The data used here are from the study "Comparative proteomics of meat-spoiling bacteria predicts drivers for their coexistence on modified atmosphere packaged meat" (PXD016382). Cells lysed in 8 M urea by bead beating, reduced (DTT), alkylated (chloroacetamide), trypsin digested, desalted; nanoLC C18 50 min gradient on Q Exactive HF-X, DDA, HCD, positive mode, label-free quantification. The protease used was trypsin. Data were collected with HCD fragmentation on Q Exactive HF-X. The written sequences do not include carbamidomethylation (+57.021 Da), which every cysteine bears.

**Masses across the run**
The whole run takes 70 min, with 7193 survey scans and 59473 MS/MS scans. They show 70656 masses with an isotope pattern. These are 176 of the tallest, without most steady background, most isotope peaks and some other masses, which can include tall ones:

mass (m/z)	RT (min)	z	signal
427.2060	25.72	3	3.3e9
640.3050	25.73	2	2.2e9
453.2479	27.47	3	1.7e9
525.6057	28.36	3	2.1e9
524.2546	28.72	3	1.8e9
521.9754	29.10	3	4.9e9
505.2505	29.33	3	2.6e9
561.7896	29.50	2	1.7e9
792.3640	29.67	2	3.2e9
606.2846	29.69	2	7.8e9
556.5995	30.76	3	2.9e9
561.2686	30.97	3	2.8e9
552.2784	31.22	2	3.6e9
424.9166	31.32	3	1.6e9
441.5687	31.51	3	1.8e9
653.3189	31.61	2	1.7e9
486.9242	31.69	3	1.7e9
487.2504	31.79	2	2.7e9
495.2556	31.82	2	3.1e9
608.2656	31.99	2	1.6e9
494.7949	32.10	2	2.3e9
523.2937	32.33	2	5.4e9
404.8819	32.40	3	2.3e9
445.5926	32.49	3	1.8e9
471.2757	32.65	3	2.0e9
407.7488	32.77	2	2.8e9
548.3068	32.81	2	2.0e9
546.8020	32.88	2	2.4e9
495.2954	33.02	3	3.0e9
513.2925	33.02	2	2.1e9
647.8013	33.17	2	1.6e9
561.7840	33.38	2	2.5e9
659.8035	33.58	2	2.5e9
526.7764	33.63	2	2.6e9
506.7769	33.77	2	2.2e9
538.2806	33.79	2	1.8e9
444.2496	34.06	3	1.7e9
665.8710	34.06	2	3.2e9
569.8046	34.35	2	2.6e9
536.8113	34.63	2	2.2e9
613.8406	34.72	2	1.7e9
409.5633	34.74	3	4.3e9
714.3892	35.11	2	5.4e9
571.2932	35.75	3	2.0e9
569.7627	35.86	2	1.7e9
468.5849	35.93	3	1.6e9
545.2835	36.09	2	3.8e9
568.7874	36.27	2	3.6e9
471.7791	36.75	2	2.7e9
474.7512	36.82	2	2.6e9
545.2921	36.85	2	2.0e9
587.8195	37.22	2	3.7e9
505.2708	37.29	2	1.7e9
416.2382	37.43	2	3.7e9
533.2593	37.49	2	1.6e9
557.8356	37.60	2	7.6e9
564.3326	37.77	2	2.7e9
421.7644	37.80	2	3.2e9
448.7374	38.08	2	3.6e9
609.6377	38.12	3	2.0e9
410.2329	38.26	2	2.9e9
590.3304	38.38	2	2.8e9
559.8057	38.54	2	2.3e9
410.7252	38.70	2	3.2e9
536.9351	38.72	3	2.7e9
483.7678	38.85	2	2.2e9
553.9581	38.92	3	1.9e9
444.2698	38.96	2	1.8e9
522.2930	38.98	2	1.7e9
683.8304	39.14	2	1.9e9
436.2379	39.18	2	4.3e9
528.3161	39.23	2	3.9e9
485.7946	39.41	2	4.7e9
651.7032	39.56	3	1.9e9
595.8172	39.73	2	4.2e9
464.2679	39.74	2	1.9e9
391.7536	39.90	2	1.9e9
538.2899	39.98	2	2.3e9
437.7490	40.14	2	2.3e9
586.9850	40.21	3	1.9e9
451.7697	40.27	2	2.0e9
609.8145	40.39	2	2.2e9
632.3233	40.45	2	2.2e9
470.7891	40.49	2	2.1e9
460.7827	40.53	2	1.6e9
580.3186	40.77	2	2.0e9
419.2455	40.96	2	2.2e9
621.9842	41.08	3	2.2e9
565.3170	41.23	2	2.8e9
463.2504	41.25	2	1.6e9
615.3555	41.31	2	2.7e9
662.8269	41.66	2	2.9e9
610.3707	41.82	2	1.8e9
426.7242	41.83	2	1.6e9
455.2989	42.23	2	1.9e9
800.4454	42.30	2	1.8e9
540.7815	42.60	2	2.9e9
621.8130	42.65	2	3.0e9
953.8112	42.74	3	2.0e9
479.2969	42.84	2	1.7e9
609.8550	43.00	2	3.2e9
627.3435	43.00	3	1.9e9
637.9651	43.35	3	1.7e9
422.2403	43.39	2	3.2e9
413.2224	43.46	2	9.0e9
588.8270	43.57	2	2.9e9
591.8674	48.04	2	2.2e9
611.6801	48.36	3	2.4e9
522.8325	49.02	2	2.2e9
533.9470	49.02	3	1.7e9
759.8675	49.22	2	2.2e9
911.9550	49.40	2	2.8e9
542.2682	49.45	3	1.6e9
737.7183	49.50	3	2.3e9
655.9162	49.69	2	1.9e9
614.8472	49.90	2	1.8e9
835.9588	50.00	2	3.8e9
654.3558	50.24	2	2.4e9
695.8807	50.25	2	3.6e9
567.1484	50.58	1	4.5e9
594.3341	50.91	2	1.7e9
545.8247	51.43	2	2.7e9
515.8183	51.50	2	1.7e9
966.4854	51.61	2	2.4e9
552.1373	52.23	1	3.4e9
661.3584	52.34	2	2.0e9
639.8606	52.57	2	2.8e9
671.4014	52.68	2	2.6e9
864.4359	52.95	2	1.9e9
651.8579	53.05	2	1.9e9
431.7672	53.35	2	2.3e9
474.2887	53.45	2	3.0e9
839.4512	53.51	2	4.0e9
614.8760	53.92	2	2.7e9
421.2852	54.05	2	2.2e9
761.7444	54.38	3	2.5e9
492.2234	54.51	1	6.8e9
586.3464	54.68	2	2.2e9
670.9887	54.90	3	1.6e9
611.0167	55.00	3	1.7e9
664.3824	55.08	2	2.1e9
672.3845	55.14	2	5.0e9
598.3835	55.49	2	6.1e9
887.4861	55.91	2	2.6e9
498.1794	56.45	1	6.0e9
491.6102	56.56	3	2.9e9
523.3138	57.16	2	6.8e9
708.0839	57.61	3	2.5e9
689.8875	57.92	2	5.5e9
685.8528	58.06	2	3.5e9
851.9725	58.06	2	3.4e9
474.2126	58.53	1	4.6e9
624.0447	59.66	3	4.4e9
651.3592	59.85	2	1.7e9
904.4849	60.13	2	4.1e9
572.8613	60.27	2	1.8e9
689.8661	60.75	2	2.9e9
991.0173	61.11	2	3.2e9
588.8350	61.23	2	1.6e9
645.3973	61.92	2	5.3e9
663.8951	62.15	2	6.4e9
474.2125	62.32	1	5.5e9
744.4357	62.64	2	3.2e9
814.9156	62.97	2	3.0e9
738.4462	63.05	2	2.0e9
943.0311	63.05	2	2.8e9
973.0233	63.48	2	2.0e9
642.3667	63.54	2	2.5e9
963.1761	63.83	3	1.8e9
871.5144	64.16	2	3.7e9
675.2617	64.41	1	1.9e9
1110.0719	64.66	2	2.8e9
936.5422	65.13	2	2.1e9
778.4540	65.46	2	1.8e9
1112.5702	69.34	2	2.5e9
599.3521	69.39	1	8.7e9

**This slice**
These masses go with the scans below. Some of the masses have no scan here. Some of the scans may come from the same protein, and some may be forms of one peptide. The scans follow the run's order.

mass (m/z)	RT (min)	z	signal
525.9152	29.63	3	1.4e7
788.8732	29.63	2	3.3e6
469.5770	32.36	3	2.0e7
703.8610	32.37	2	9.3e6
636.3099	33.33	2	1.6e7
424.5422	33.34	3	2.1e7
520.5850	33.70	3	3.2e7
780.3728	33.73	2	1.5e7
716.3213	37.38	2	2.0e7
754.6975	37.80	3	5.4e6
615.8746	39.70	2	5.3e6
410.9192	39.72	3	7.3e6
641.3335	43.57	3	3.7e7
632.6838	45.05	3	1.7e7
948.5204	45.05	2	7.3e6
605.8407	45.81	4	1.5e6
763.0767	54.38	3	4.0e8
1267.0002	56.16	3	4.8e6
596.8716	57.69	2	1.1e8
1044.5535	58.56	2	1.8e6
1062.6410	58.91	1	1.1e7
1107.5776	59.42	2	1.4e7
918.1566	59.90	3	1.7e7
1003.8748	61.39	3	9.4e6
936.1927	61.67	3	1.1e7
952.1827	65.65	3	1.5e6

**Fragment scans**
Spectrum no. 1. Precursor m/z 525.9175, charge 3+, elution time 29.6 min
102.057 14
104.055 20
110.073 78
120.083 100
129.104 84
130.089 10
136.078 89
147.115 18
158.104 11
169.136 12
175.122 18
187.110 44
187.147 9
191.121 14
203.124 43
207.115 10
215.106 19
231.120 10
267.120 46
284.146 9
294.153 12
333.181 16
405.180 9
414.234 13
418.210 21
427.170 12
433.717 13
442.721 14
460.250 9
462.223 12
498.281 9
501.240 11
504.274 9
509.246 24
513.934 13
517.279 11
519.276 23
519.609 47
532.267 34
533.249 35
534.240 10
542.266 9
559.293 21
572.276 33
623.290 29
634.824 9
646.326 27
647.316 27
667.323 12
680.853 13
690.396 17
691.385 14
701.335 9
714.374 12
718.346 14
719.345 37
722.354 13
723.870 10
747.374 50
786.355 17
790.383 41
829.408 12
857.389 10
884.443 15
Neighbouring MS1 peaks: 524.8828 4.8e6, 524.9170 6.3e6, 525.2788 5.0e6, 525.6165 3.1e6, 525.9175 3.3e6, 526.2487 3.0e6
Ions assigned: 120.083 (immonium F), 136.078 (immonium Y), 129.104 (y1-H2O), 790.383 (b7), 719.345 (b6), 572.276 (b5), 623.290 (y5), 509.246 (y4), 559.293 (y5-CH4SO), 104.055 (immonium M), 147.115 (y1), 786.355 (y6), 102.057 (immonium E), 722.354 (y6-CH4SO), 294.153 (y2), 501.240 (b4), 130.089 (y1-NH3), 857.389 (y7), 405.180 (int DAFA), 701.335 (b6-H2O)
Putative peptide: KEQDAFAYNSQM[+15.9949]K [high, 99%]
From: acetyl-CoA C-acetyltransferase (CKN69_05815, A0A7Z8G5I1)

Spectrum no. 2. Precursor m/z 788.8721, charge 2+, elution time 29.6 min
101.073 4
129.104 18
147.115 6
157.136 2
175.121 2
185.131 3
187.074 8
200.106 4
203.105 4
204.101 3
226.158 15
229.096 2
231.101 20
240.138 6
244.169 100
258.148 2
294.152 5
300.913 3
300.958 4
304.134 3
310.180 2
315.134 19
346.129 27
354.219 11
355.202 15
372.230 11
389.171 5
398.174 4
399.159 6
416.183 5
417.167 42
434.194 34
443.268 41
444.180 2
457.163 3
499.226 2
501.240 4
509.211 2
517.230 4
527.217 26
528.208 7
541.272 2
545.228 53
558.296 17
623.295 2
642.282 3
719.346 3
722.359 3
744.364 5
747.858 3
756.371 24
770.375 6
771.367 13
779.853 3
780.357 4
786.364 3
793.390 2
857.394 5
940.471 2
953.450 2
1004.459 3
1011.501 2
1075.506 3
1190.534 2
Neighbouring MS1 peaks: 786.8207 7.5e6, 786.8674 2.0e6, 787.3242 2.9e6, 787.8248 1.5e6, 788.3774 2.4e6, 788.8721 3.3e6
Ions assigned: 756.371 (parent-CH4SO²⁺), 129.104 (y1-H2O), 147.115 (y1), 240.138 (b2-H2O), 294.152 (y2), 857.394 (y7), 101.073 (immonium Q), 501.240 (b4), 780.357 (parent-NH3²⁺ isotope), 786.364 (y6), 779.853 (parent-NH3²⁺), 722.359 (y6-CH4SO), 719.346 (b6), 1075.506 (y9), 1004.459 (y8), 793.390 (y7-CH4SO), 1011.501 (y9-CH4SO), 258.148 (b2), 940.471 (y8-CH4SO), 623.295 (y5), 953.450 (b8), 1190.534 (y10)
Putative peptide: KEQDAFAYNSQM[+15.9949]K picked at isotope +1 [fairly high, 90%]
From: acetyl-CoA C-acetyltransferase (CKN69_05815, A0A7Z8G5I1)

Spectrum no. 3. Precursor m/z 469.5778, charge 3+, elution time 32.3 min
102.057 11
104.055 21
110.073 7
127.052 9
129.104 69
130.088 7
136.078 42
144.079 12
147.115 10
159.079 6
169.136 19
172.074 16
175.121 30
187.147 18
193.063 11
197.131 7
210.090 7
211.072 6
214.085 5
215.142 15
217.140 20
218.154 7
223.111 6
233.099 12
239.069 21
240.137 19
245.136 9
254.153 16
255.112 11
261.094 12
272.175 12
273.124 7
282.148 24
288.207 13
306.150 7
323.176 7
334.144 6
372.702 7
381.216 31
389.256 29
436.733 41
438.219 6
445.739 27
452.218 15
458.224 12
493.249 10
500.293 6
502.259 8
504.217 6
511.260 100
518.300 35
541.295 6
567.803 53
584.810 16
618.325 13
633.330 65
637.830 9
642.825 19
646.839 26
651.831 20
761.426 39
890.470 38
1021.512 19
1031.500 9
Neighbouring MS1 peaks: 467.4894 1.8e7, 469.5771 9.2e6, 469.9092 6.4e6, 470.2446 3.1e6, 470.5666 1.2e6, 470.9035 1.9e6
Ions assigned: 511.260 (y8²⁺), 633.330 (y5), 567.803 (y9²⁺), 436.733 (y7-H2O²⁺), 761.426 (y6), 890.470 (y7), 518.300 (y4), 381.216 (y6²⁺), 175.121 (y1), 389.256 (y3), 445.739 (y7²⁺), 646.839 (y11²⁺), 104.055 (immonium M), 217.140 (int LM-CO), 1021.512 (y8), 187.147 (int TL-CO), 172.074 (b2), 215.142 (int TL), 288.207 (y2), 618.325 (y10²⁺), 233.099 (int ME-CO), 144.079 (a2), 261.094 (int ME), 255.112 (b3-H2O), 102.057 (immonium E), 637.830 (y11-H2O²⁺), 245.136 (int LM), 502.259 (y8-H2O²⁺), 372.702 (y6-NH3²⁺), 197.131 (int TL-H2O), 273.124 (b3), 500.293 (y4-H2O), 159.079 (int GT), 504.217 (int MEKD)
Putative peptide: NGTLMEKDETIR [high, 99%]
From: acetyl-CoA C-acetyltransferase (CKN69_05815, A0A7Z8G5I1)

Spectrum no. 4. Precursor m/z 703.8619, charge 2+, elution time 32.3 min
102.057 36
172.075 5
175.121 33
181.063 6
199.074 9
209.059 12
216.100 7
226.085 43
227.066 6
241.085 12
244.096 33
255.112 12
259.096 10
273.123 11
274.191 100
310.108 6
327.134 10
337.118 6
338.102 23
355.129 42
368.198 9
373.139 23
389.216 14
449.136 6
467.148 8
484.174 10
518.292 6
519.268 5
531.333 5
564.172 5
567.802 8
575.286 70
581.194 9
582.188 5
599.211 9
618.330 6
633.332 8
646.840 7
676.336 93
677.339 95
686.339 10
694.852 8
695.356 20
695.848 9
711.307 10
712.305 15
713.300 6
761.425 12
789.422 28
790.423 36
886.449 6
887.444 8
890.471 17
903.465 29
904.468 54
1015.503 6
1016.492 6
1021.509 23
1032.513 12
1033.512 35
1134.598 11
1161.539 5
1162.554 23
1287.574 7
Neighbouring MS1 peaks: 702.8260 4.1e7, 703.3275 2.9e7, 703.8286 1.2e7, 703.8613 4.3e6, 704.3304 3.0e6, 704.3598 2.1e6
The same neutral mass as scan 3, at another charge and at about the same time. Recurring here: that scan's y1, y5, y6, y7, y8, y9²⁺, y10²⁺ and y11²⁺.
Ions assigned: 102.057 (immonium E), 175.121 (y1), 1021.509 (y8), 695.356 (parent-NH3²⁺), 890.471 (y7), 761.425 (y6), 255.112 (b3-H2O), 273.123 (b3), 1134.598 (y9), 368.198 (b4-H2O), 567.802 (y9²⁺), 633.332 (y5), 694.852 (parent-H2O²⁺), 646.840 (y11²⁺), 618.330 (y10²⁺), 172.075 (b2)
Putative peptide: NGTLMEKDETIR [fairly high, 90%]
From: acetyl-CoA C-acetyltransferase (CKN69_05815, A0A7Z8G5I1)
Probably co-isolated: ENEENLTGEDVR/2 at m/z 702.83, with 244.096 (b2), 274.191 (y2), 373.139 (b3), 575.286 (y5), 676.336 (y6), 789.422 (y7), 903.465 (y8), 1032.513 (y9)

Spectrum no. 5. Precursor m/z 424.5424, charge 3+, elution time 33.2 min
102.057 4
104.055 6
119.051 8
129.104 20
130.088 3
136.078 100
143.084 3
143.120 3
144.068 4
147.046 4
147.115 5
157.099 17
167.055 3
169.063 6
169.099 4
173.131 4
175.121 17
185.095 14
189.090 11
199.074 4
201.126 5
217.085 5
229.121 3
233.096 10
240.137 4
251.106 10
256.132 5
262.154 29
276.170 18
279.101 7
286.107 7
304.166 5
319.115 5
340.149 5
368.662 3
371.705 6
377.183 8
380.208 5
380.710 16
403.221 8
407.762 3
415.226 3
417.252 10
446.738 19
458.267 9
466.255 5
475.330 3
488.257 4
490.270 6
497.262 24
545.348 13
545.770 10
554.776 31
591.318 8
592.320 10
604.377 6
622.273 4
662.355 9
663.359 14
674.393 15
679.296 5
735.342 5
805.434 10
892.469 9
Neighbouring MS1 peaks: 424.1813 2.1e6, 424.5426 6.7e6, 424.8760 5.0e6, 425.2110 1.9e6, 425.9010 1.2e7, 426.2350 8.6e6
Ions assigned: 136.078 (immonium Y), 554.776 (y9²⁺), 497.262 (y8²⁺), 446.738 (y7²⁺), 175.121 (y1), 674.393 (y5), 545.348 (y4), 189.090 (int TS), 417.252 (y3), 251.106 (a2), 805.434 (y6), 545.770 (y9-H2O²⁺), 892.469 (y7), 403.221 (y6²⁺), 279.101 (b2), 104.055 (immonium M), 304.166 (y2), 217.085 (int DT), 102.057 (immonium E), 199.074 (int DT-H2O), 488.257 (y8-H2O²⁺)
Putative peptide: YDTSMEKLER [high, 99%]
From: acetyl-CoA C-acetyltransferase (CKN69_05815, A0A7Z8G5I1)

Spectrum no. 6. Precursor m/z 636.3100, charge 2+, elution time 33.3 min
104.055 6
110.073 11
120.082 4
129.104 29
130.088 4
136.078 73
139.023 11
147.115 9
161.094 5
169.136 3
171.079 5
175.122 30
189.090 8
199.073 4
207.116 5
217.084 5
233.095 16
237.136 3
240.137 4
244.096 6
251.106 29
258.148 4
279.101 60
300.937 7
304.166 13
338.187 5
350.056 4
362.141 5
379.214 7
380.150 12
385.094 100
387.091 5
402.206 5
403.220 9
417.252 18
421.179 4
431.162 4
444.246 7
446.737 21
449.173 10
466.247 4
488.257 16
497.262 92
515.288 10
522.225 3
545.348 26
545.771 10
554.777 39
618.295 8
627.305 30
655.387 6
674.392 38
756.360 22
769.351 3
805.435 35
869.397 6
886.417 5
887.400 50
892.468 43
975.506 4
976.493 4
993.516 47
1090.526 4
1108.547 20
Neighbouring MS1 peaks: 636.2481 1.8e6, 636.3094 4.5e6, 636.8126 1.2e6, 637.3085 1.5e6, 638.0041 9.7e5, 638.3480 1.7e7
The same neutral mass as scan 5, in a different charge state and at about the same time. Recurring here: scan 5's y4, y5, y6, y6²⁺, y7, y7²⁺, y8²⁺ and y9²⁺.
Ions assigned: 497.262 (y8²⁺), 136.078 (immonium Y), 279.101 (b2), 993.516 (y8), 892.468 (y7), 554.777 (y9²⁺), 674.392 (y5), 805.435 (y6), 175.122 (y1), 627.305 (parent-H2O²⁺), 251.106 (a2), 545.348 (y4), 446.737 (y7²⁺), 1108.547 (y9), 417.252 (y3), 488.257 (y8-H2O²⁺), 304.166 (y2), 380.150 (b3), 449.173 (b4-H2O), 545.771 (y9-H2O²⁺), 403.220 (y6²⁺), 189.090 (int TS), 104.055 (immonium M), 362.141 (b3-H2O), 217.084 (int DT), 171.079 (int TS-H2O), 161.094 (int TS-CO), 199.073 (int DT-H2O), 1090.526 (y9-H2O), 976.493 (y8-NH3), 975.506 (y8-H2O), 258.148 (int EK), 240.137 (int EK-H2O)
Putative peptide: YDTSMEKLER [high, 99%]
From: acetyl-CoA C-acetyltransferase (CKN69_05815, A0A7Z8G5I1)

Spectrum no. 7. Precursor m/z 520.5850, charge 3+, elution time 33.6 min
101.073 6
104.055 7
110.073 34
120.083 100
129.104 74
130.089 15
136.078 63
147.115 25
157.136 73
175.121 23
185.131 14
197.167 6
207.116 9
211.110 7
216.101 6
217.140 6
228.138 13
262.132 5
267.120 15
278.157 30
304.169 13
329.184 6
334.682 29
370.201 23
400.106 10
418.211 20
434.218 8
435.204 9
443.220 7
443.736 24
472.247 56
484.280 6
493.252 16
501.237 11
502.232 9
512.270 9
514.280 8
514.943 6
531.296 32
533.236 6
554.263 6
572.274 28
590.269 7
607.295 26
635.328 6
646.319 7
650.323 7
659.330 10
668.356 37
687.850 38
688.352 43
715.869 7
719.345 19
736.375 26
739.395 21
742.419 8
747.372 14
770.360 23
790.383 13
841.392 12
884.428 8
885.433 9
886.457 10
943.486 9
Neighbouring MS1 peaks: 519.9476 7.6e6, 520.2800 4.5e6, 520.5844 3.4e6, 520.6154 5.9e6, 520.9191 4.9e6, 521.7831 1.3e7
Against scan 1, the neutral mass is about 16.00 Da lighter. Recurring here: scan 1's b4, b5, b6, b7 and y1. Moved by the same mass: scan 1's y2 to 278.157, y4 to 493.252, y5 to 607.295, y6 to 770.360, y7 to 841.392.
Ions assigned: 120.083 (immonium F), 129.104 (y1-H2O), 136.078 (immonium Y), 278.157 (y2), 572.274 (b5), 607.295 (y5), 147.115 (y1), 770.360 (y6), 719.345 (b6), 493.252 (y4), 130.089 (y1-NH3), 790.383 (b7), 841.392 (y7), 501.237 (b4), 590.269 (y5-NH3), 104.055 (immonium M), 101.073 (immonium Q), 554.263 (b5-H2O)
Putative peptide: KEQDAFAYNSQMK [high, 99%]
From: acetyl-CoA C-acetyltransferase (CKN69_05815, A0A7Z8G5I1)
Probably co-isolated: KLMSTIHTIDNER/3 at m/z 519.95, with 175.121 (y1), 418.211 (y3), 533.236 (y4), 747.372 (y6), 884.428 (y7)

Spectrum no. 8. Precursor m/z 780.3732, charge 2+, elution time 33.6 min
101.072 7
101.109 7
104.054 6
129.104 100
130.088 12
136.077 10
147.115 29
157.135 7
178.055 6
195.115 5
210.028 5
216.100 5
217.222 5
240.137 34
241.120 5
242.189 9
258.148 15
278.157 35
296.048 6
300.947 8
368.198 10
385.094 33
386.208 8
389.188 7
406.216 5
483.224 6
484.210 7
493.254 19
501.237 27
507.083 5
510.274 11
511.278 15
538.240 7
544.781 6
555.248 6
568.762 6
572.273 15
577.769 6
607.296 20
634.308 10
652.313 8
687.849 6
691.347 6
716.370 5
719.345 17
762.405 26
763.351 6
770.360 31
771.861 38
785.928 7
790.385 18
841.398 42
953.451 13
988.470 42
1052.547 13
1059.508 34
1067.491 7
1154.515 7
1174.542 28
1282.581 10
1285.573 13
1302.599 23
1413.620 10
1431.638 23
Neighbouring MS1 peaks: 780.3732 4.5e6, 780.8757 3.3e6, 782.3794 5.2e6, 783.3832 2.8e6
The same neutral mass as scan 7, in a different charge state and at about the same time. The peaks in common include scan 7's b6, b7, y1, y2, y4, y5, y6 and y7.
Ions assigned: 129.104 (y1-H2O), 841.398 (y7), 988.470 (y8), 771.861 (parent-NH3²⁺), 278.157 (y2), 1059.508 (y9), 240.137 (b2-H2O), 770.360 (y6), 147.115 (y1), 1174.542 (y10), 501.237 (b4), 1302.599 (y11), 1431.638 (y12), 607.296 (y5), 493.254 (y4), 790.385 (b7), 719.345 (b6), 572.273 (b5), 258.148 (b2), 953.451 (b8), 1285.573 (y11-NH3), 130.088 (y1-NH3), 1282.581 (b11), 136.077 (immonium Y), 1413.620 (b12), 368.198 (b3-H2O), 386.208 (b3), 101.109 (a1), 1067.491 (b9), 1154.515 (b10), 484.210 (b4-NH3), 389.188 (y3-NH3), 101.072 (immonium Q), 483.224 (b4-H2O), 104.054 (immonium M), 568.762 (b10-H2O²⁺), 577.769 (b10²⁺), 555.248 (b5-NH3), 691.347 (a6), 406.216 (y3), 216.100 (int SQ), 241.120 (b2-NH3)
Putative peptide: KEQDAFAYNSQMK [high, 99%]
From: acetyl-CoA C-acetyltransferase (CKN69_05815, A0A7Z8G5I1)

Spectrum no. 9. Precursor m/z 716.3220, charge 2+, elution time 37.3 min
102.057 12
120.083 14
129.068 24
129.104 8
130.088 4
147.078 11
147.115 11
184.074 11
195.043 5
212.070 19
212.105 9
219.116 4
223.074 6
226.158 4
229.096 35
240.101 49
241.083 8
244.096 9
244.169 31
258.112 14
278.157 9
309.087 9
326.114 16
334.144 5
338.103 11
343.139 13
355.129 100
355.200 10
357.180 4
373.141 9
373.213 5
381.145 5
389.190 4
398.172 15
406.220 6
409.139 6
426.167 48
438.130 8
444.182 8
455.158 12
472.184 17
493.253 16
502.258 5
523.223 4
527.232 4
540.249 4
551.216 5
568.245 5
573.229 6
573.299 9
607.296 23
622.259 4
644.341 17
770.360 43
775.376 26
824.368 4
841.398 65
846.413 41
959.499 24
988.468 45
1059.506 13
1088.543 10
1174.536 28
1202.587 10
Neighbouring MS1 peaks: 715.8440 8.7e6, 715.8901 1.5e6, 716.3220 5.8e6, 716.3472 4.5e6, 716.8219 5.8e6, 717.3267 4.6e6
Compared with scan 8, the neutral mass is about 128.10 Da lighter. Shared peaks include scan 8's y3, y4, y5, y6, y7, y8, y9 and y10. Moved by the same mass: scan 8's b3 to 258.112 (b2 here), b4 to 373.141 (b3 here), b5 to 444.182 (b4 here).
Ions assigned: 355.129 (b3-H2O), 841.398 (y7), 240.101 (b2-H2O), 426.167 (b4-H2O), 988.468 (y8), 770.360 (y6), 1174.536 (y10), 607.296 (y5), 493.253 (y4), 258.112 (b2), 120.083 (immonium F), 1059.506 (y9), 102.057 (a1), 147.115 (y1), 244.096 (int QD), 278.157 (y2), 373.141 (b3), 129.104 (y1-H2O), 444.182 (b4), 241.083 (b2-NH3), 406.220 (y3), 334.144 (int DAF), 130.088 (y1-NH3), 389.190 (y3-NH3), 824.368 (y7-NH3), 219.116 (int AF)
Putative peptide: EQDAFAYNSQMK [high, 99%]
From: acetyl-CoA C-acetyltransferase (CKN69_05815, A0A7Z8G5I1)
Probably co-isolated: NNNELAMAAEEPK/2 at m/z 715.84, with 229.096 (b2), 244.169 (y2), 343.139 (b3), 373.213 (y3), 472.184 (b4), 502.258 (y4), 573.299 (y5), 775.376 (y7), 846.413 (y8), 959.499 (y9), 1088.543 (y10), 1202.587 (y11)

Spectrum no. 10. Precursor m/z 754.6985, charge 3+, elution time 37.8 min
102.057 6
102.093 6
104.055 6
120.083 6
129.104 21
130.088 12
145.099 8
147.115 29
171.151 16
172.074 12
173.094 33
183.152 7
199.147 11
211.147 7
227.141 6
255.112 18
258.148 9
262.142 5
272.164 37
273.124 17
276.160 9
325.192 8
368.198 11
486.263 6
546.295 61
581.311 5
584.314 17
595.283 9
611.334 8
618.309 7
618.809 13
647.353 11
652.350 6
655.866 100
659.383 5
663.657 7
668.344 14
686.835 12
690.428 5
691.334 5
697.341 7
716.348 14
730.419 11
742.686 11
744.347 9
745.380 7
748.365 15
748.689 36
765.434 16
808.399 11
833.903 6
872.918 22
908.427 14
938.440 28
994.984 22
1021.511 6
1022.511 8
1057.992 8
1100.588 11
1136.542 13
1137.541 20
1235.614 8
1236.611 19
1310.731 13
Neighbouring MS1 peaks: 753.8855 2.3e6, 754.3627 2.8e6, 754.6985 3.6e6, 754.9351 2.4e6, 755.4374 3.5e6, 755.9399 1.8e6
Ions assigned: 272.164 (int GTL), 748.689 (parent-NH3³⁺), 147.115 (y1), 938.440 (y15²⁺), 994.984 (y16²⁺), 872.918 (y14²⁺), 129.104 (y1-H2O), 255.112 (b3-H2O), 273.124 (b3), 748.365 (parent-H2O³⁺), 716.348 (y18³⁺), 172.074 (b2), 686.835 (y11²⁺), 130.088 (y1-NH3), 368.198 (b4-H2O), 808.399 (y13²⁺), 595.283 (y5), 744.347 (y12²⁺), 258.148 (y2-H2O), 276.160 (y2), 1057.992 (b18²⁺), 663.657 (y16³⁺), 697.341 (y17³⁺), 102.057 (immonium E), 833.903 (b14²⁺), 104.055 (immonium M)
Putative peptide: NGTLMEKDETIRYDTSMEK picked at isotope +1 [high, 99%]
From: acetyl-CoA C-acetyltransferase (CKN69_05815, A0A7Z8G5I1)

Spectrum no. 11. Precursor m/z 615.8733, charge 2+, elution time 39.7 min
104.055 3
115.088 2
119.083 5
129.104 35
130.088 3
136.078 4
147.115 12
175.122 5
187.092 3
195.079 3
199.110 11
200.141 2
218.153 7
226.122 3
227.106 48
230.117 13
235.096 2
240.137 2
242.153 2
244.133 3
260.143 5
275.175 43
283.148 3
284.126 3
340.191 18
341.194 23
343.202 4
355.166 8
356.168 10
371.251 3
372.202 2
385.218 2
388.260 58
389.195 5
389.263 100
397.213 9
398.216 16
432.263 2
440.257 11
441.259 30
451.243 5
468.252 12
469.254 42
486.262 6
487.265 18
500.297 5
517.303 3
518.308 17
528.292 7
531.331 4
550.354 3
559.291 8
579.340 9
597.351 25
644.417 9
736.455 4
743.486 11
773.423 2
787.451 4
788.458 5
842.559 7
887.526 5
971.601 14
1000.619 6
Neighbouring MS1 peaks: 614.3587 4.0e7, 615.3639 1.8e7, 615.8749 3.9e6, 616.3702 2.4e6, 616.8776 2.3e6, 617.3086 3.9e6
Ions assigned: 971.601 (y9), 743.486 (y7), 644.417 (y6), 842.559 (y8), 260.143 (b2), 175.122 (y1), 531.331 (y5), 550.354 (y10²⁺), 104.055 (immonium M), 432.263 (y4)
Putative peptide: MKEVVIVSAVR [fairly high, 90%]
From: acetyl-CoA C-acetyltransferase (CKN69_05815, A0A7Z8G5I1)

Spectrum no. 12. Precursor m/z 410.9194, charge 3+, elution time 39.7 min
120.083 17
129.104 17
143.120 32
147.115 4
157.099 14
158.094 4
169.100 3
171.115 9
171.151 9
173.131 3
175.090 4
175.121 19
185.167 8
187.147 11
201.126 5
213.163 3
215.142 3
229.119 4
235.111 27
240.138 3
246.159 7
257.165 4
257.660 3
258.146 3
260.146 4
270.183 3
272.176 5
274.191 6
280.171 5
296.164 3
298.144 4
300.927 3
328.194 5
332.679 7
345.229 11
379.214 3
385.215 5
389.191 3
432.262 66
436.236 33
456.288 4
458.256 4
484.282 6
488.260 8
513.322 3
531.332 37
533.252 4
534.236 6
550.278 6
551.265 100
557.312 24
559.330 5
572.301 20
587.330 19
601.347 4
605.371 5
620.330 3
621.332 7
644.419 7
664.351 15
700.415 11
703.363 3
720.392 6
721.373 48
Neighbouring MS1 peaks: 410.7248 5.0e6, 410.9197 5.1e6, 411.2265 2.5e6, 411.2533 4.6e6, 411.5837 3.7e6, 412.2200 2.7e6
The same neutral mass as scan 11, in a different charge state and at about the same time. Shared peaks include scan 11's b2, y1, y4, y5 and y6.
Ions assigned: 432.262 (y4), 531.332 (y5), 587.330 (b5), 175.121 (y1), 345.229 (y3), 700.415 (b6), 488.260 (b4), 644.419 (y6), 274.191 (y2), 328.194 (int EVV), 257.165 (y2-NH3), 158.094 (y1-NH3), 456.288 (int KEVV), 260.146 (b2), 389.191 (b3), 257.660 (y5-NH3²⁺), 240.138 (int VSA-H2O), 513.322 (y5-H2O), 258.146 (int VSA)
Putative peptide: MKEVVIVSAVR [high, 99%]
From: acetyl-CoA C-acetyltransferase (CKN69_05815, A0A7Z8G5I1)

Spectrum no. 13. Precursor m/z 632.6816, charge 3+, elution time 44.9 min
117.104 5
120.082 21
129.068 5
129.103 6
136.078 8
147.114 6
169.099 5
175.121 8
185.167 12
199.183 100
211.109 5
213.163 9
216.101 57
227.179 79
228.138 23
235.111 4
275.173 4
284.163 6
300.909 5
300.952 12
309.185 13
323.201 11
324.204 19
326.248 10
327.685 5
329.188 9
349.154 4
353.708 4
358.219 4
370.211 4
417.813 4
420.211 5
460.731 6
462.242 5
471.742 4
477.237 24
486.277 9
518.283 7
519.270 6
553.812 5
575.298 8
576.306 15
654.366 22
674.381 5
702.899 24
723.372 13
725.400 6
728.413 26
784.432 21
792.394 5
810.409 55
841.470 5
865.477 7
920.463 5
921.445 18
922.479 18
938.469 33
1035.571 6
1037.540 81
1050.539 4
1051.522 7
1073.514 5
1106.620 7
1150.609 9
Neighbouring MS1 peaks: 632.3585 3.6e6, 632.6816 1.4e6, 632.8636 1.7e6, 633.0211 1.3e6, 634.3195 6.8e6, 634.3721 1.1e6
Ions assigned: 216.101 (b2), 728.413 (y8), 702.899 (y16²⁺), 784.432 (y17²⁺), 576.306 (b12-NH3²⁺), 329.188 (b3), 1150.609 (b12-H2O), 175.121 (y1), 136.078 (immonium Y), 865.477 (y9), 1106.620 (y12), 518.283 (y6), 1035.571 (y11), 553.812 (y12²⁺), 674.381 (y15²⁺), 349.154 (int YGGA)
Putative peptide: TNIYGGAIALGHPIGASGAR [high, 99%]
From: acetyl-CoA C-acetyltransferase (CKN69_05815, A0A7Z8G5I1)
Probably co-isolated: IIVQSFVGGTDK/2 at m/z 632.36, with 147.114 (y1), 227.179 (b2), 326.248 (b3), 420.211 (y4), 477.237 (y5), 723.372 (y7), 810.409 (y8), 938.469 (y9), 1037.540 (y10)

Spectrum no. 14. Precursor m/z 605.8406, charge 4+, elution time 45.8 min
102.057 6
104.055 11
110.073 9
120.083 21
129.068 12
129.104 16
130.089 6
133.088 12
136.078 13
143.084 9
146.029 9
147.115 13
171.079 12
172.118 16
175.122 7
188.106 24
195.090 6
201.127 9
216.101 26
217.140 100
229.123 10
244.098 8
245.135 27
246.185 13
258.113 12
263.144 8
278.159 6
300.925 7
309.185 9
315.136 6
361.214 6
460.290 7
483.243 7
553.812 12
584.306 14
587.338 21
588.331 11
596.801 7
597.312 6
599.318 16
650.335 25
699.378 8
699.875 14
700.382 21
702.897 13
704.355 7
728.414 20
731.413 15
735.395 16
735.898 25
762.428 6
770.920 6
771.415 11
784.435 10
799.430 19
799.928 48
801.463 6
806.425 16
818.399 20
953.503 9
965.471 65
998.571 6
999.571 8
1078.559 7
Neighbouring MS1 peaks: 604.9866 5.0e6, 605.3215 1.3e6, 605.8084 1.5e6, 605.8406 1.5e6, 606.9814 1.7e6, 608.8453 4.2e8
Against scan 13, the neutral mass is about 524.31 Da heavier. Recurring here: scan 13's y1, y8, y12²⁺, y16²⁺ and y17²⁺.
Ions assigned: 728.414 (y8), 731.413 (y23³⁺), 136.078 (immonium Y), 702.897 (y16²⁺), 553.812 (y12²⁺), 229.123 (b2), 784.435 (y17²⁺), 110.073 (immonium H), 201.127 (a2), 175.122 (y1)
Putative peptide: IDPAKTNIYGGAIALGHPIGASGAR [fairly high, 90%]
From: acetyl-CoA C-acetyltransferase (CKN69_05815, A0A7Z8G5I1)
Probably co-isolated: GAEFGVGFEAAR/2 at m/z 605.80, with 129.068 (b2), 258.113 (b3), 650.335 (y6), 806.425 (y8), 953.503 (y9)

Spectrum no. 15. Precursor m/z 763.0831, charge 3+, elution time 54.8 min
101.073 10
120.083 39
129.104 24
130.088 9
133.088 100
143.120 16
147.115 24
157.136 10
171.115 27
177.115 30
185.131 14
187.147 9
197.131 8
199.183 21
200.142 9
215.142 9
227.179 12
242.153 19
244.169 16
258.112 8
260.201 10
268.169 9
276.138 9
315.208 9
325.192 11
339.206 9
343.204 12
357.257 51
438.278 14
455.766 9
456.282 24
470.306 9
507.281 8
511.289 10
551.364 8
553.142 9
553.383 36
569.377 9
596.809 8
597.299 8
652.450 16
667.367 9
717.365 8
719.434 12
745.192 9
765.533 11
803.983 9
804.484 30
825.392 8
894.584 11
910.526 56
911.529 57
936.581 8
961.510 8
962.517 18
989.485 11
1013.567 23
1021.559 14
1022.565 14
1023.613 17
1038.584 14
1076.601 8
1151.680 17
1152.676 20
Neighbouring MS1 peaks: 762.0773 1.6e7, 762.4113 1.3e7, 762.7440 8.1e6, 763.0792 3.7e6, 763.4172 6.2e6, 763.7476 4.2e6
Ions assigned: 357.257 (y3), 120.083 (immonium F), 553.383 (y5), 147.115 (y1), 129.104 (y1-H2O), 1152.676 (y10 isotope), 1151.680 (y10), 1023.613 (y9), 652.450 (y6), 894.584 (y8), 765.533 (y7), 989.485 (b9), 260.201 (y2), 101.073 (immonium Q), 130.088 (y1-NH3), 200.142 (b2), 825.392 (b8-NH3)
Putative peptide: AKQAEEQGFFQEEIVPVPLK [fairly high, 90%]
From: acetyl-CoA C-acetyltransferase (CKN69_05815, A0A7Z8G5I1)

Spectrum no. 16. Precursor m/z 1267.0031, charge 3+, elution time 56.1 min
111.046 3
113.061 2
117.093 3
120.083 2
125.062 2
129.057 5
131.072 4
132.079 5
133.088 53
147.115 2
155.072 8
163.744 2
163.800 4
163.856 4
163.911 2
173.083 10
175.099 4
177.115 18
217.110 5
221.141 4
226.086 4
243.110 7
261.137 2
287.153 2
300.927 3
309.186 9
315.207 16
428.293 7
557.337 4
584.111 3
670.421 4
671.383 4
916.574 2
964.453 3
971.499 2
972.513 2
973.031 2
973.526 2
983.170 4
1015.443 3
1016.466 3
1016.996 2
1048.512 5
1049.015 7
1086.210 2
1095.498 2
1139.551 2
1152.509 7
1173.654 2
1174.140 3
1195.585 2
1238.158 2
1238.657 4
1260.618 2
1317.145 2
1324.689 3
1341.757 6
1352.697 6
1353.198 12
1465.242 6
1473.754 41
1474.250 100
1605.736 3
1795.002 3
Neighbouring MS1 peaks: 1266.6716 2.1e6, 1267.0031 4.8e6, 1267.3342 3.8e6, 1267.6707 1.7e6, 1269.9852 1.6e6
Ions assigned: -
Putative peptide: no reliable match

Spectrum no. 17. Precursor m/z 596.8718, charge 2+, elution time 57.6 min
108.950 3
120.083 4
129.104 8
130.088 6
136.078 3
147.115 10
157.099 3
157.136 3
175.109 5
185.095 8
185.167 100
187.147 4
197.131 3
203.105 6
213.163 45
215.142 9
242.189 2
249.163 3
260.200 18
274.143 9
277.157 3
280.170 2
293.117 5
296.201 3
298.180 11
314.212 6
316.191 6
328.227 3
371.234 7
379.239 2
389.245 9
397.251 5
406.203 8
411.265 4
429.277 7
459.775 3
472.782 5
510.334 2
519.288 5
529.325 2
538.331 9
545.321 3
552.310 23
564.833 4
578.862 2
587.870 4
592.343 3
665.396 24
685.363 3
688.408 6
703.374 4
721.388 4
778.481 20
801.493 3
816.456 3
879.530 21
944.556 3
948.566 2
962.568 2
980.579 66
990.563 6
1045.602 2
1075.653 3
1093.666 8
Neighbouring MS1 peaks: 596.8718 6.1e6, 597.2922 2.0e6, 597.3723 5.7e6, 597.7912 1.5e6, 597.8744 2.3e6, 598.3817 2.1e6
Ions assigned: 185.167 (a2), 980.579 (y8), 213.163 (b2), 665.396 (y5), 552.310 (y4), 879.530 (y7), 778.481 (y6), 260.200 (y2), 298.180 (int LTT-H2O), 147.115 (y1), 389.245 (y3), 215.142 (int LT), 538.331 (y9-H2O²⁺), 185.095 (int TT-H2O), 129.104 (y1-H2O), 1093.666 (y9), 406.203 (int LYE), 429.277 (int LTTL), 371.234 (y3-H2O), 314.212 (b3), 316.191 (int LTT), 130.088 (y1-NH3), 203.105 (int TT), 397.251 (b4-H2O), 519.288 (int LLYE), 293.117 (int YE), 175.109 (int TT-CO), 587.870 (parent-H2O²⁺), 187.147 (int LT-CO), 277.157 (int LY), 136.078 (immonium Y), 296.201 (b3-H2O), 249.163 (int LY-CO), 1075.653 (y9-H2O), 328.227 (int TLL), 197.131 (int LT-H2O), 962.568 (y8-H2O), 510.334 (b5-H2O), 242.189 (y2-H2O)
Putative peptide: VLTTLLYELK [high, 99%]
From: acetyl-CoA C-acetyltransferase (CKN69_05815, A0A7Z8G5I1)

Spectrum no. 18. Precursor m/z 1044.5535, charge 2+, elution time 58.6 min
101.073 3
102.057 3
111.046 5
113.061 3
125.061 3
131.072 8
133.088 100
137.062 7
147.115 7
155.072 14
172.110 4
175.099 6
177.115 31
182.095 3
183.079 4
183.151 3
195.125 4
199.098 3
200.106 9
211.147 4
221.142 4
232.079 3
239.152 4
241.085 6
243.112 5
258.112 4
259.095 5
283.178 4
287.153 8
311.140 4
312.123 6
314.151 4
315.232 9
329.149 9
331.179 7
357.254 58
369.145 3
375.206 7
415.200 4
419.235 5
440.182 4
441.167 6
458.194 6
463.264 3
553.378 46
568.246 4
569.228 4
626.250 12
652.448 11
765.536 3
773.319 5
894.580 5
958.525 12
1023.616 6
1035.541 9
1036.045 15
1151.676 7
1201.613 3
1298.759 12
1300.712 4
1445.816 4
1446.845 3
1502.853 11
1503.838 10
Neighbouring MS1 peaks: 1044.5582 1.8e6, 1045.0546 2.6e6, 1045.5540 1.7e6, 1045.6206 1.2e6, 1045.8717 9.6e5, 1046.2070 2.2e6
Relative to scan 15, this peptide measures about 199.14 Da lighter. Shared peaks include that scan's y1, y3, y5, y6, y7, y8, y9 and y10.
Ions assigned: 357.254 (y3), 553.378 (y5), 1036.045 (parent-NH3²⁺), 626.250 (b6-NH3), 1298.759 (y11), 652.448 (y6), 1502.853 (y13), 1035.541 (parent-H2O²⁺), 200.106 (b2), 329.149 (b3), 147.115 (y1), 1151.676 (y10), 312.123 (b3-NH3), 458.194 (b4), 1023.616 (y9), 441.167 (b4-NH3), 241.085 (int EE-H2O), 259.095 (int EE), 773.319 (b7-NH3), 894.580 (y8), 440.182 (b4-H2O), 1445.816 (y12), 568.246 (b5-H2O), 211.147 (int PL), 183.079 (b2-NH3), 258.112 (int EQ), 569.228 (b5-NH3), 311.140 (b3-H2O), 172.110 (a2), 183.151 (int PL-CO), 765.536 (y7), 101.073 (a1), 182.095 (b2-H2O), 102.057 (immonium E)
Putative peptide: QAEEQGFFQEEIVPVPLK [high, 99%]
From: acetyl-CoA C-acetyltransferase (CKN69_05815, A0A7Z8G5I1)

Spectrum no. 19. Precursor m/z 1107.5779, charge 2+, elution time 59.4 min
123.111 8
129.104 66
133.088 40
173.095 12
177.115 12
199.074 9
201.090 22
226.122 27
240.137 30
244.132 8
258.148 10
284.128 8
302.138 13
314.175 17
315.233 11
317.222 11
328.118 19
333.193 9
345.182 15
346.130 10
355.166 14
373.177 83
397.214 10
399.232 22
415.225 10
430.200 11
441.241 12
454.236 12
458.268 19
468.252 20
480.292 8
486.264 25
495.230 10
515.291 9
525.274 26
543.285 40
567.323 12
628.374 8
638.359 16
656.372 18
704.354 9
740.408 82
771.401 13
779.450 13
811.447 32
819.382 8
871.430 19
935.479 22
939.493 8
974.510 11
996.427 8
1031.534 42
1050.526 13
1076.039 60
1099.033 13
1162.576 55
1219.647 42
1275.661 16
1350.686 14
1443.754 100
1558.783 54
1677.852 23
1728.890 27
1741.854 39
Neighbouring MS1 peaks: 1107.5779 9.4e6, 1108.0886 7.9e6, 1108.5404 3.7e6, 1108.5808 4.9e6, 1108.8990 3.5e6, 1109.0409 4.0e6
Ions assigned: 1443.754 (y13), 373.177 (b4), 740.408 (y6), 129.104 (y1-H2O), 1162.576 (y10), 1558.783 (y14), 1031.534 (y9), 543.285 (b6), 811.447 (y7), 226.122 (b3-H2O), 1728.890 (y16), 525.274 (b6-H2O), 486.264 (b5), 201.090 (int AE), 399.232 (int IGID), 468.252 (b5-H2O), 458.268 (a5), 656.372 (b7), 314.175 (int AEI), 638.359 (b7-H2O), 1275.661 (y11), 345.182 (a4), 355.166 (b4-H2O), 302.138 (int TAE), 771.401 (b8), 173.095 (b2), 317.222 (y3), 974.510 (y8), 397.214 (int IDPA), 495.230 (int YAPY), 415.225 (int TAEI), 515.291 (a6), 628.374 (a7), 939.493 (b10), 284.128 (int DPA), 244.132 (b3), 480.292 (y4)
Putative peptide: ATAEIGIDPAIMGYAPYYAVK [high, 99%]
From: acetyl-CoA C-acetyltransferase (CKN69_05815, A0A7Z8G5I1)

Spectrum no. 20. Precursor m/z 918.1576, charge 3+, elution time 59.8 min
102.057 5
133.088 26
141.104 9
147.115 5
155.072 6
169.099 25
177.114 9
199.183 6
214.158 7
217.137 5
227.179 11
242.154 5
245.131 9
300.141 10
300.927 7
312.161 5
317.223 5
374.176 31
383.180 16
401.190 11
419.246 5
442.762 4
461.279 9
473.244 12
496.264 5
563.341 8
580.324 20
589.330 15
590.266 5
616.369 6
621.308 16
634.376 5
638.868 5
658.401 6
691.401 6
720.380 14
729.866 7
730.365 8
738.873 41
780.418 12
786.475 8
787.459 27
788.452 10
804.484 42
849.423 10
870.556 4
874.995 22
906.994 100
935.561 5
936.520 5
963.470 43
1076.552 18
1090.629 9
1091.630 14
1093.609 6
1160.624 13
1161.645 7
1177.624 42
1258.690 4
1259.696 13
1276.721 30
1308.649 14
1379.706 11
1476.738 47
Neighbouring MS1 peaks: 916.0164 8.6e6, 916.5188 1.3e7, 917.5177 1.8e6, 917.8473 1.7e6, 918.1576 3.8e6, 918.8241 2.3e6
Ions assigned: 1476.738 (y14), 963.470 (y9), 804.484 (b8), 738.873 (y14²⁺), 374.176 (int PFE), 1276.721 (b12), 787.459 (b8-NH3), 169.099 (int PA), 580.324 (b11-H2O²⁺), 1076.552 (y10), 621.308 (y6), 589.330 (b11²⁺), 720.380 (y7), 1308.649 (y12), 1160.624 (b11-NH3), 1259.696 (b12-NH3), 473.244 (int PFEV), 401.190 (int PAMT), 300.141 (int PAM), 849.423 (y8), 141.104 (int PA-CO), 245.131 (int PF), 461.279 (y5), 786.475 (b8-H2O), 730.365 (y14-NH3²⁺), 563.341 (b5), 729.866 (y14-H2O²⁺), 214.158 (a2), 616.369 (b6-H2O), 691.401 (b7), 147.115 (y1), 638.868 (b12²⁺), 634.376 (b6), 317.223 (y3), 102.057 (immonium E), 242.154 (b2), 217.137 (int PF-CO), 442.762 (b9-NH3²⁺)
Putative peptide: QIAIHAGIPFEVPAMTINEVCGSGLK [high, 99%]
From: acetyl-CoA C-acetyltransferase (CKN69_05815, A0A7Z8G5I1)

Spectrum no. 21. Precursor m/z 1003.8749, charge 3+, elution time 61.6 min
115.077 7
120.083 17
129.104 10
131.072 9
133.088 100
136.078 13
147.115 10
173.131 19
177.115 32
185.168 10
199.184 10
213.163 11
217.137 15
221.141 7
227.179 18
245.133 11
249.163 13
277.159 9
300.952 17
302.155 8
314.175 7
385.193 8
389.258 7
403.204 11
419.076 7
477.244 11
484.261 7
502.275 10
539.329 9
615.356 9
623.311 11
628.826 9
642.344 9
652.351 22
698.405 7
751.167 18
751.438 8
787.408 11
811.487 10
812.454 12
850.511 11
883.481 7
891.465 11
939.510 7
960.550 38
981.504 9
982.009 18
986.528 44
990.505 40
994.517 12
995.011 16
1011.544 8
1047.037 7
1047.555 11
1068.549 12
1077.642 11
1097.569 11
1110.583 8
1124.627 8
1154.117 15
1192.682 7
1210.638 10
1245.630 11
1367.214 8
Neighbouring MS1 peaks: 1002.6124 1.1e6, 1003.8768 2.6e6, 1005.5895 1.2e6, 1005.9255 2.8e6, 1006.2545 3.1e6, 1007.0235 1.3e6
Ions assigned: 120.083 (immonium F), 1154.117 (y22-H2O²⁺), 994.517 (y10-NH3), 812.454 (y8), 642.344 (y6), 628.826 (b11²⁺), 1124.627 (y11), 1011.544 (y10), 1110.583 (b10-H2O), 883.481 (y9)
Putative peptide: RANIETSDIQQVIFGNVLQAGLGQNPAR [low, 60%]
From: acetyl-CoA C-acetyltransferase (CKN69_05815, A0A7Z8G5I1), if the peptide is right

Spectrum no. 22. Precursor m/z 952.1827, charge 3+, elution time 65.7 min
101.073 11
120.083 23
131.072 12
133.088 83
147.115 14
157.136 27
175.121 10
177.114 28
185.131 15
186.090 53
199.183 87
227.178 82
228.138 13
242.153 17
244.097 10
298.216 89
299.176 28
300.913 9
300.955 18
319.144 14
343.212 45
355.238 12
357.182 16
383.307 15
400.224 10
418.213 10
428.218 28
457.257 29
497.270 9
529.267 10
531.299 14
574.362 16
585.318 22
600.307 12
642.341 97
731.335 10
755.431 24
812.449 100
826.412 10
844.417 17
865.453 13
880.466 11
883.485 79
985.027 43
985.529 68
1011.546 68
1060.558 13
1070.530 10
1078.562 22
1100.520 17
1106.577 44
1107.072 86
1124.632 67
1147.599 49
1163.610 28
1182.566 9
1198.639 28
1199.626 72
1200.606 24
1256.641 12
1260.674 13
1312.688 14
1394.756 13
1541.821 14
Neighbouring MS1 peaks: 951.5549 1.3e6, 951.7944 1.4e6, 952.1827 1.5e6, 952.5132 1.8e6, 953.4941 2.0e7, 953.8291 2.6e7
Ions assigned: 812.449 (y8), 642.341 (y6), 883.485 (y9), 1011.546 (y10), 1124.632 (y11), 186.090 (b2), 343.212 (y3), 457.257 (y4), 299.176 (b3), 428.218 (b4), 755.431 (y7), 120.083 (immonium F), 585.318 (y5), 844.417 (b8), 242.153 (int AGL), 357.182 (int NIE), 319.144 (int FGN), 1312.688 (b12), 1394.756 (y14), 228.138 (int GLG), 101.073 (immonium Q), 400.224 (a4), 826.412 (b8-H2O), 418.213 (int FGNV), 175.121 (y1), 529.267 (b5), 731.335 (b7)
Putative peptide: ANIETSDIQQVIFGNVLQAGLGQNPAR picked at isotope +1 [fairly high, 90%]
From: acetyl-CoA C-acetyltransferase (CKN69_05815, A0A7Z8G5I1)

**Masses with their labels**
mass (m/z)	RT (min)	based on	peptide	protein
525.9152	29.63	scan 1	KEQDAFAYNSQM[+15.9949]K	acetyl-CoA C-acetyltransferase (A0A7Z8G5I1)
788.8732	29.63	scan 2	KEQDAFAYNSQM[+15.9949]K picked at isotope +1	acetyl-CoA C-acetyltransferase (A0A7Z8G5I1)
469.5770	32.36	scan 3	NGTLMEKDETIR	acetyl-CoA C-acetyltransferase (A0A7Z8G5I1)
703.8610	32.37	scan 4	NGTLMEKDETIR	acetyl-CoA C-acetyltransferase (A0A7Z8G5I1)
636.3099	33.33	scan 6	YDTSMEKLER	acetyl-CoA C-acetyltransferase (A0A7Z8G5I1)
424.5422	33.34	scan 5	YDTSMEKLER	acetyl-CoA C-acetyltransferase (A0A7Z8G5I1)
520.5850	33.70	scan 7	KEQDAFAYNSQMK	acetyl-CoA C-acetyltransferase (A0A7Z8G5I1)
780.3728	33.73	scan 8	KEQDAFAYNSQMK	acetyl-CoA C-acetyltransferase (A0A7Z8G5I1)
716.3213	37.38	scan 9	EQDAFAYNSQMK	acetyl-CoA C-acetyltransferase (A0A7Z8G5I1)
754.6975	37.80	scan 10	NGTLMEKDETIRYDTSMEK picked at isotope +1	acetyl-CoA C-acetyltransferase (A0A7Z8G5I1)
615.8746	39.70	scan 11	MKEVVIVSAVR	acetyl-CoA C-acetyltransferase (A0A7Z8G5I1)
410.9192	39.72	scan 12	MKEVVIVSAVR	acetyl-CoA C-acetyltransferase (A0A7Z8G5I1)
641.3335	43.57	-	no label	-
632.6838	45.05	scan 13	TNIYGGAIALGHPIGASGAR	acetyl-CoA C-acetyltransferase (A0A7Z8G5I1)
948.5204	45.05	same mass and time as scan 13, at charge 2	TNIYGGAIALGHPIGASGAR	acetyl-CoA C-acetyltransferase (A0A7Z8G5I1)
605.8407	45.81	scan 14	IDPAKTNIYGGAIALGHPIGASGAR	acetyl-CoA C-acetyltransferase (A0A7Z8G5I1)
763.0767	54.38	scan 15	AKQAEEQGFFQEEIVPVPLK	acetyl-CoA C-acetyltransferase (A0A7Z8G5I1)
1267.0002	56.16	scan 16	no label	-
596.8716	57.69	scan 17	VLTTLLYELK	acetyl-CoA C-acetyltransferase (A0A7Z8G5I1)
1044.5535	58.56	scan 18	QAEEQGFFQEEIVPVPLK	acetyl-CoA C-acetyltransferase (A0A7Z8G5I1)
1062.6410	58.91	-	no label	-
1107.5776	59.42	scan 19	ATAEIGIDPAIMGYAPYYAVK	acetyl-CoA C-acetyltransferase (A0A7Z8G5I1)
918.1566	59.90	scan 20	QIAIHAGIPFEVPAMTINEVCGSGLK	acetyl-CoA C-acetyltransferase (A0A7Z8G5I1)
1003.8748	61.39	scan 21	RANIETSDIQQVIFGNVLQAGLGQNPAR (uncertain)	acetyl-CoA C-acetyltransferase (A0A7Z8G5I1), if the peptide is right
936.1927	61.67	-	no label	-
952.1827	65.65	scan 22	ANIETSDIQQVIFGNVLQAGLGQNPAR picked at isotope +1	acetyl-CoA C-acetyltransferase (A0A7Z8G5I1)

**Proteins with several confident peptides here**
- Scans 1, 2, 3, 4, 5, 6, 7, 8, 9, 10, 11, 12, 13, 14, 15, 17, 18, 19, 20 and 22: 14 peptides of acetyl-CoA C-acetyltransferase (CKN69_05815, A0A7Z8G5I1). These scans cover residues 1-11, 41-93, 173-227, 274-294 and 329-363 of its 389 residues. Scan 21 may belong here too.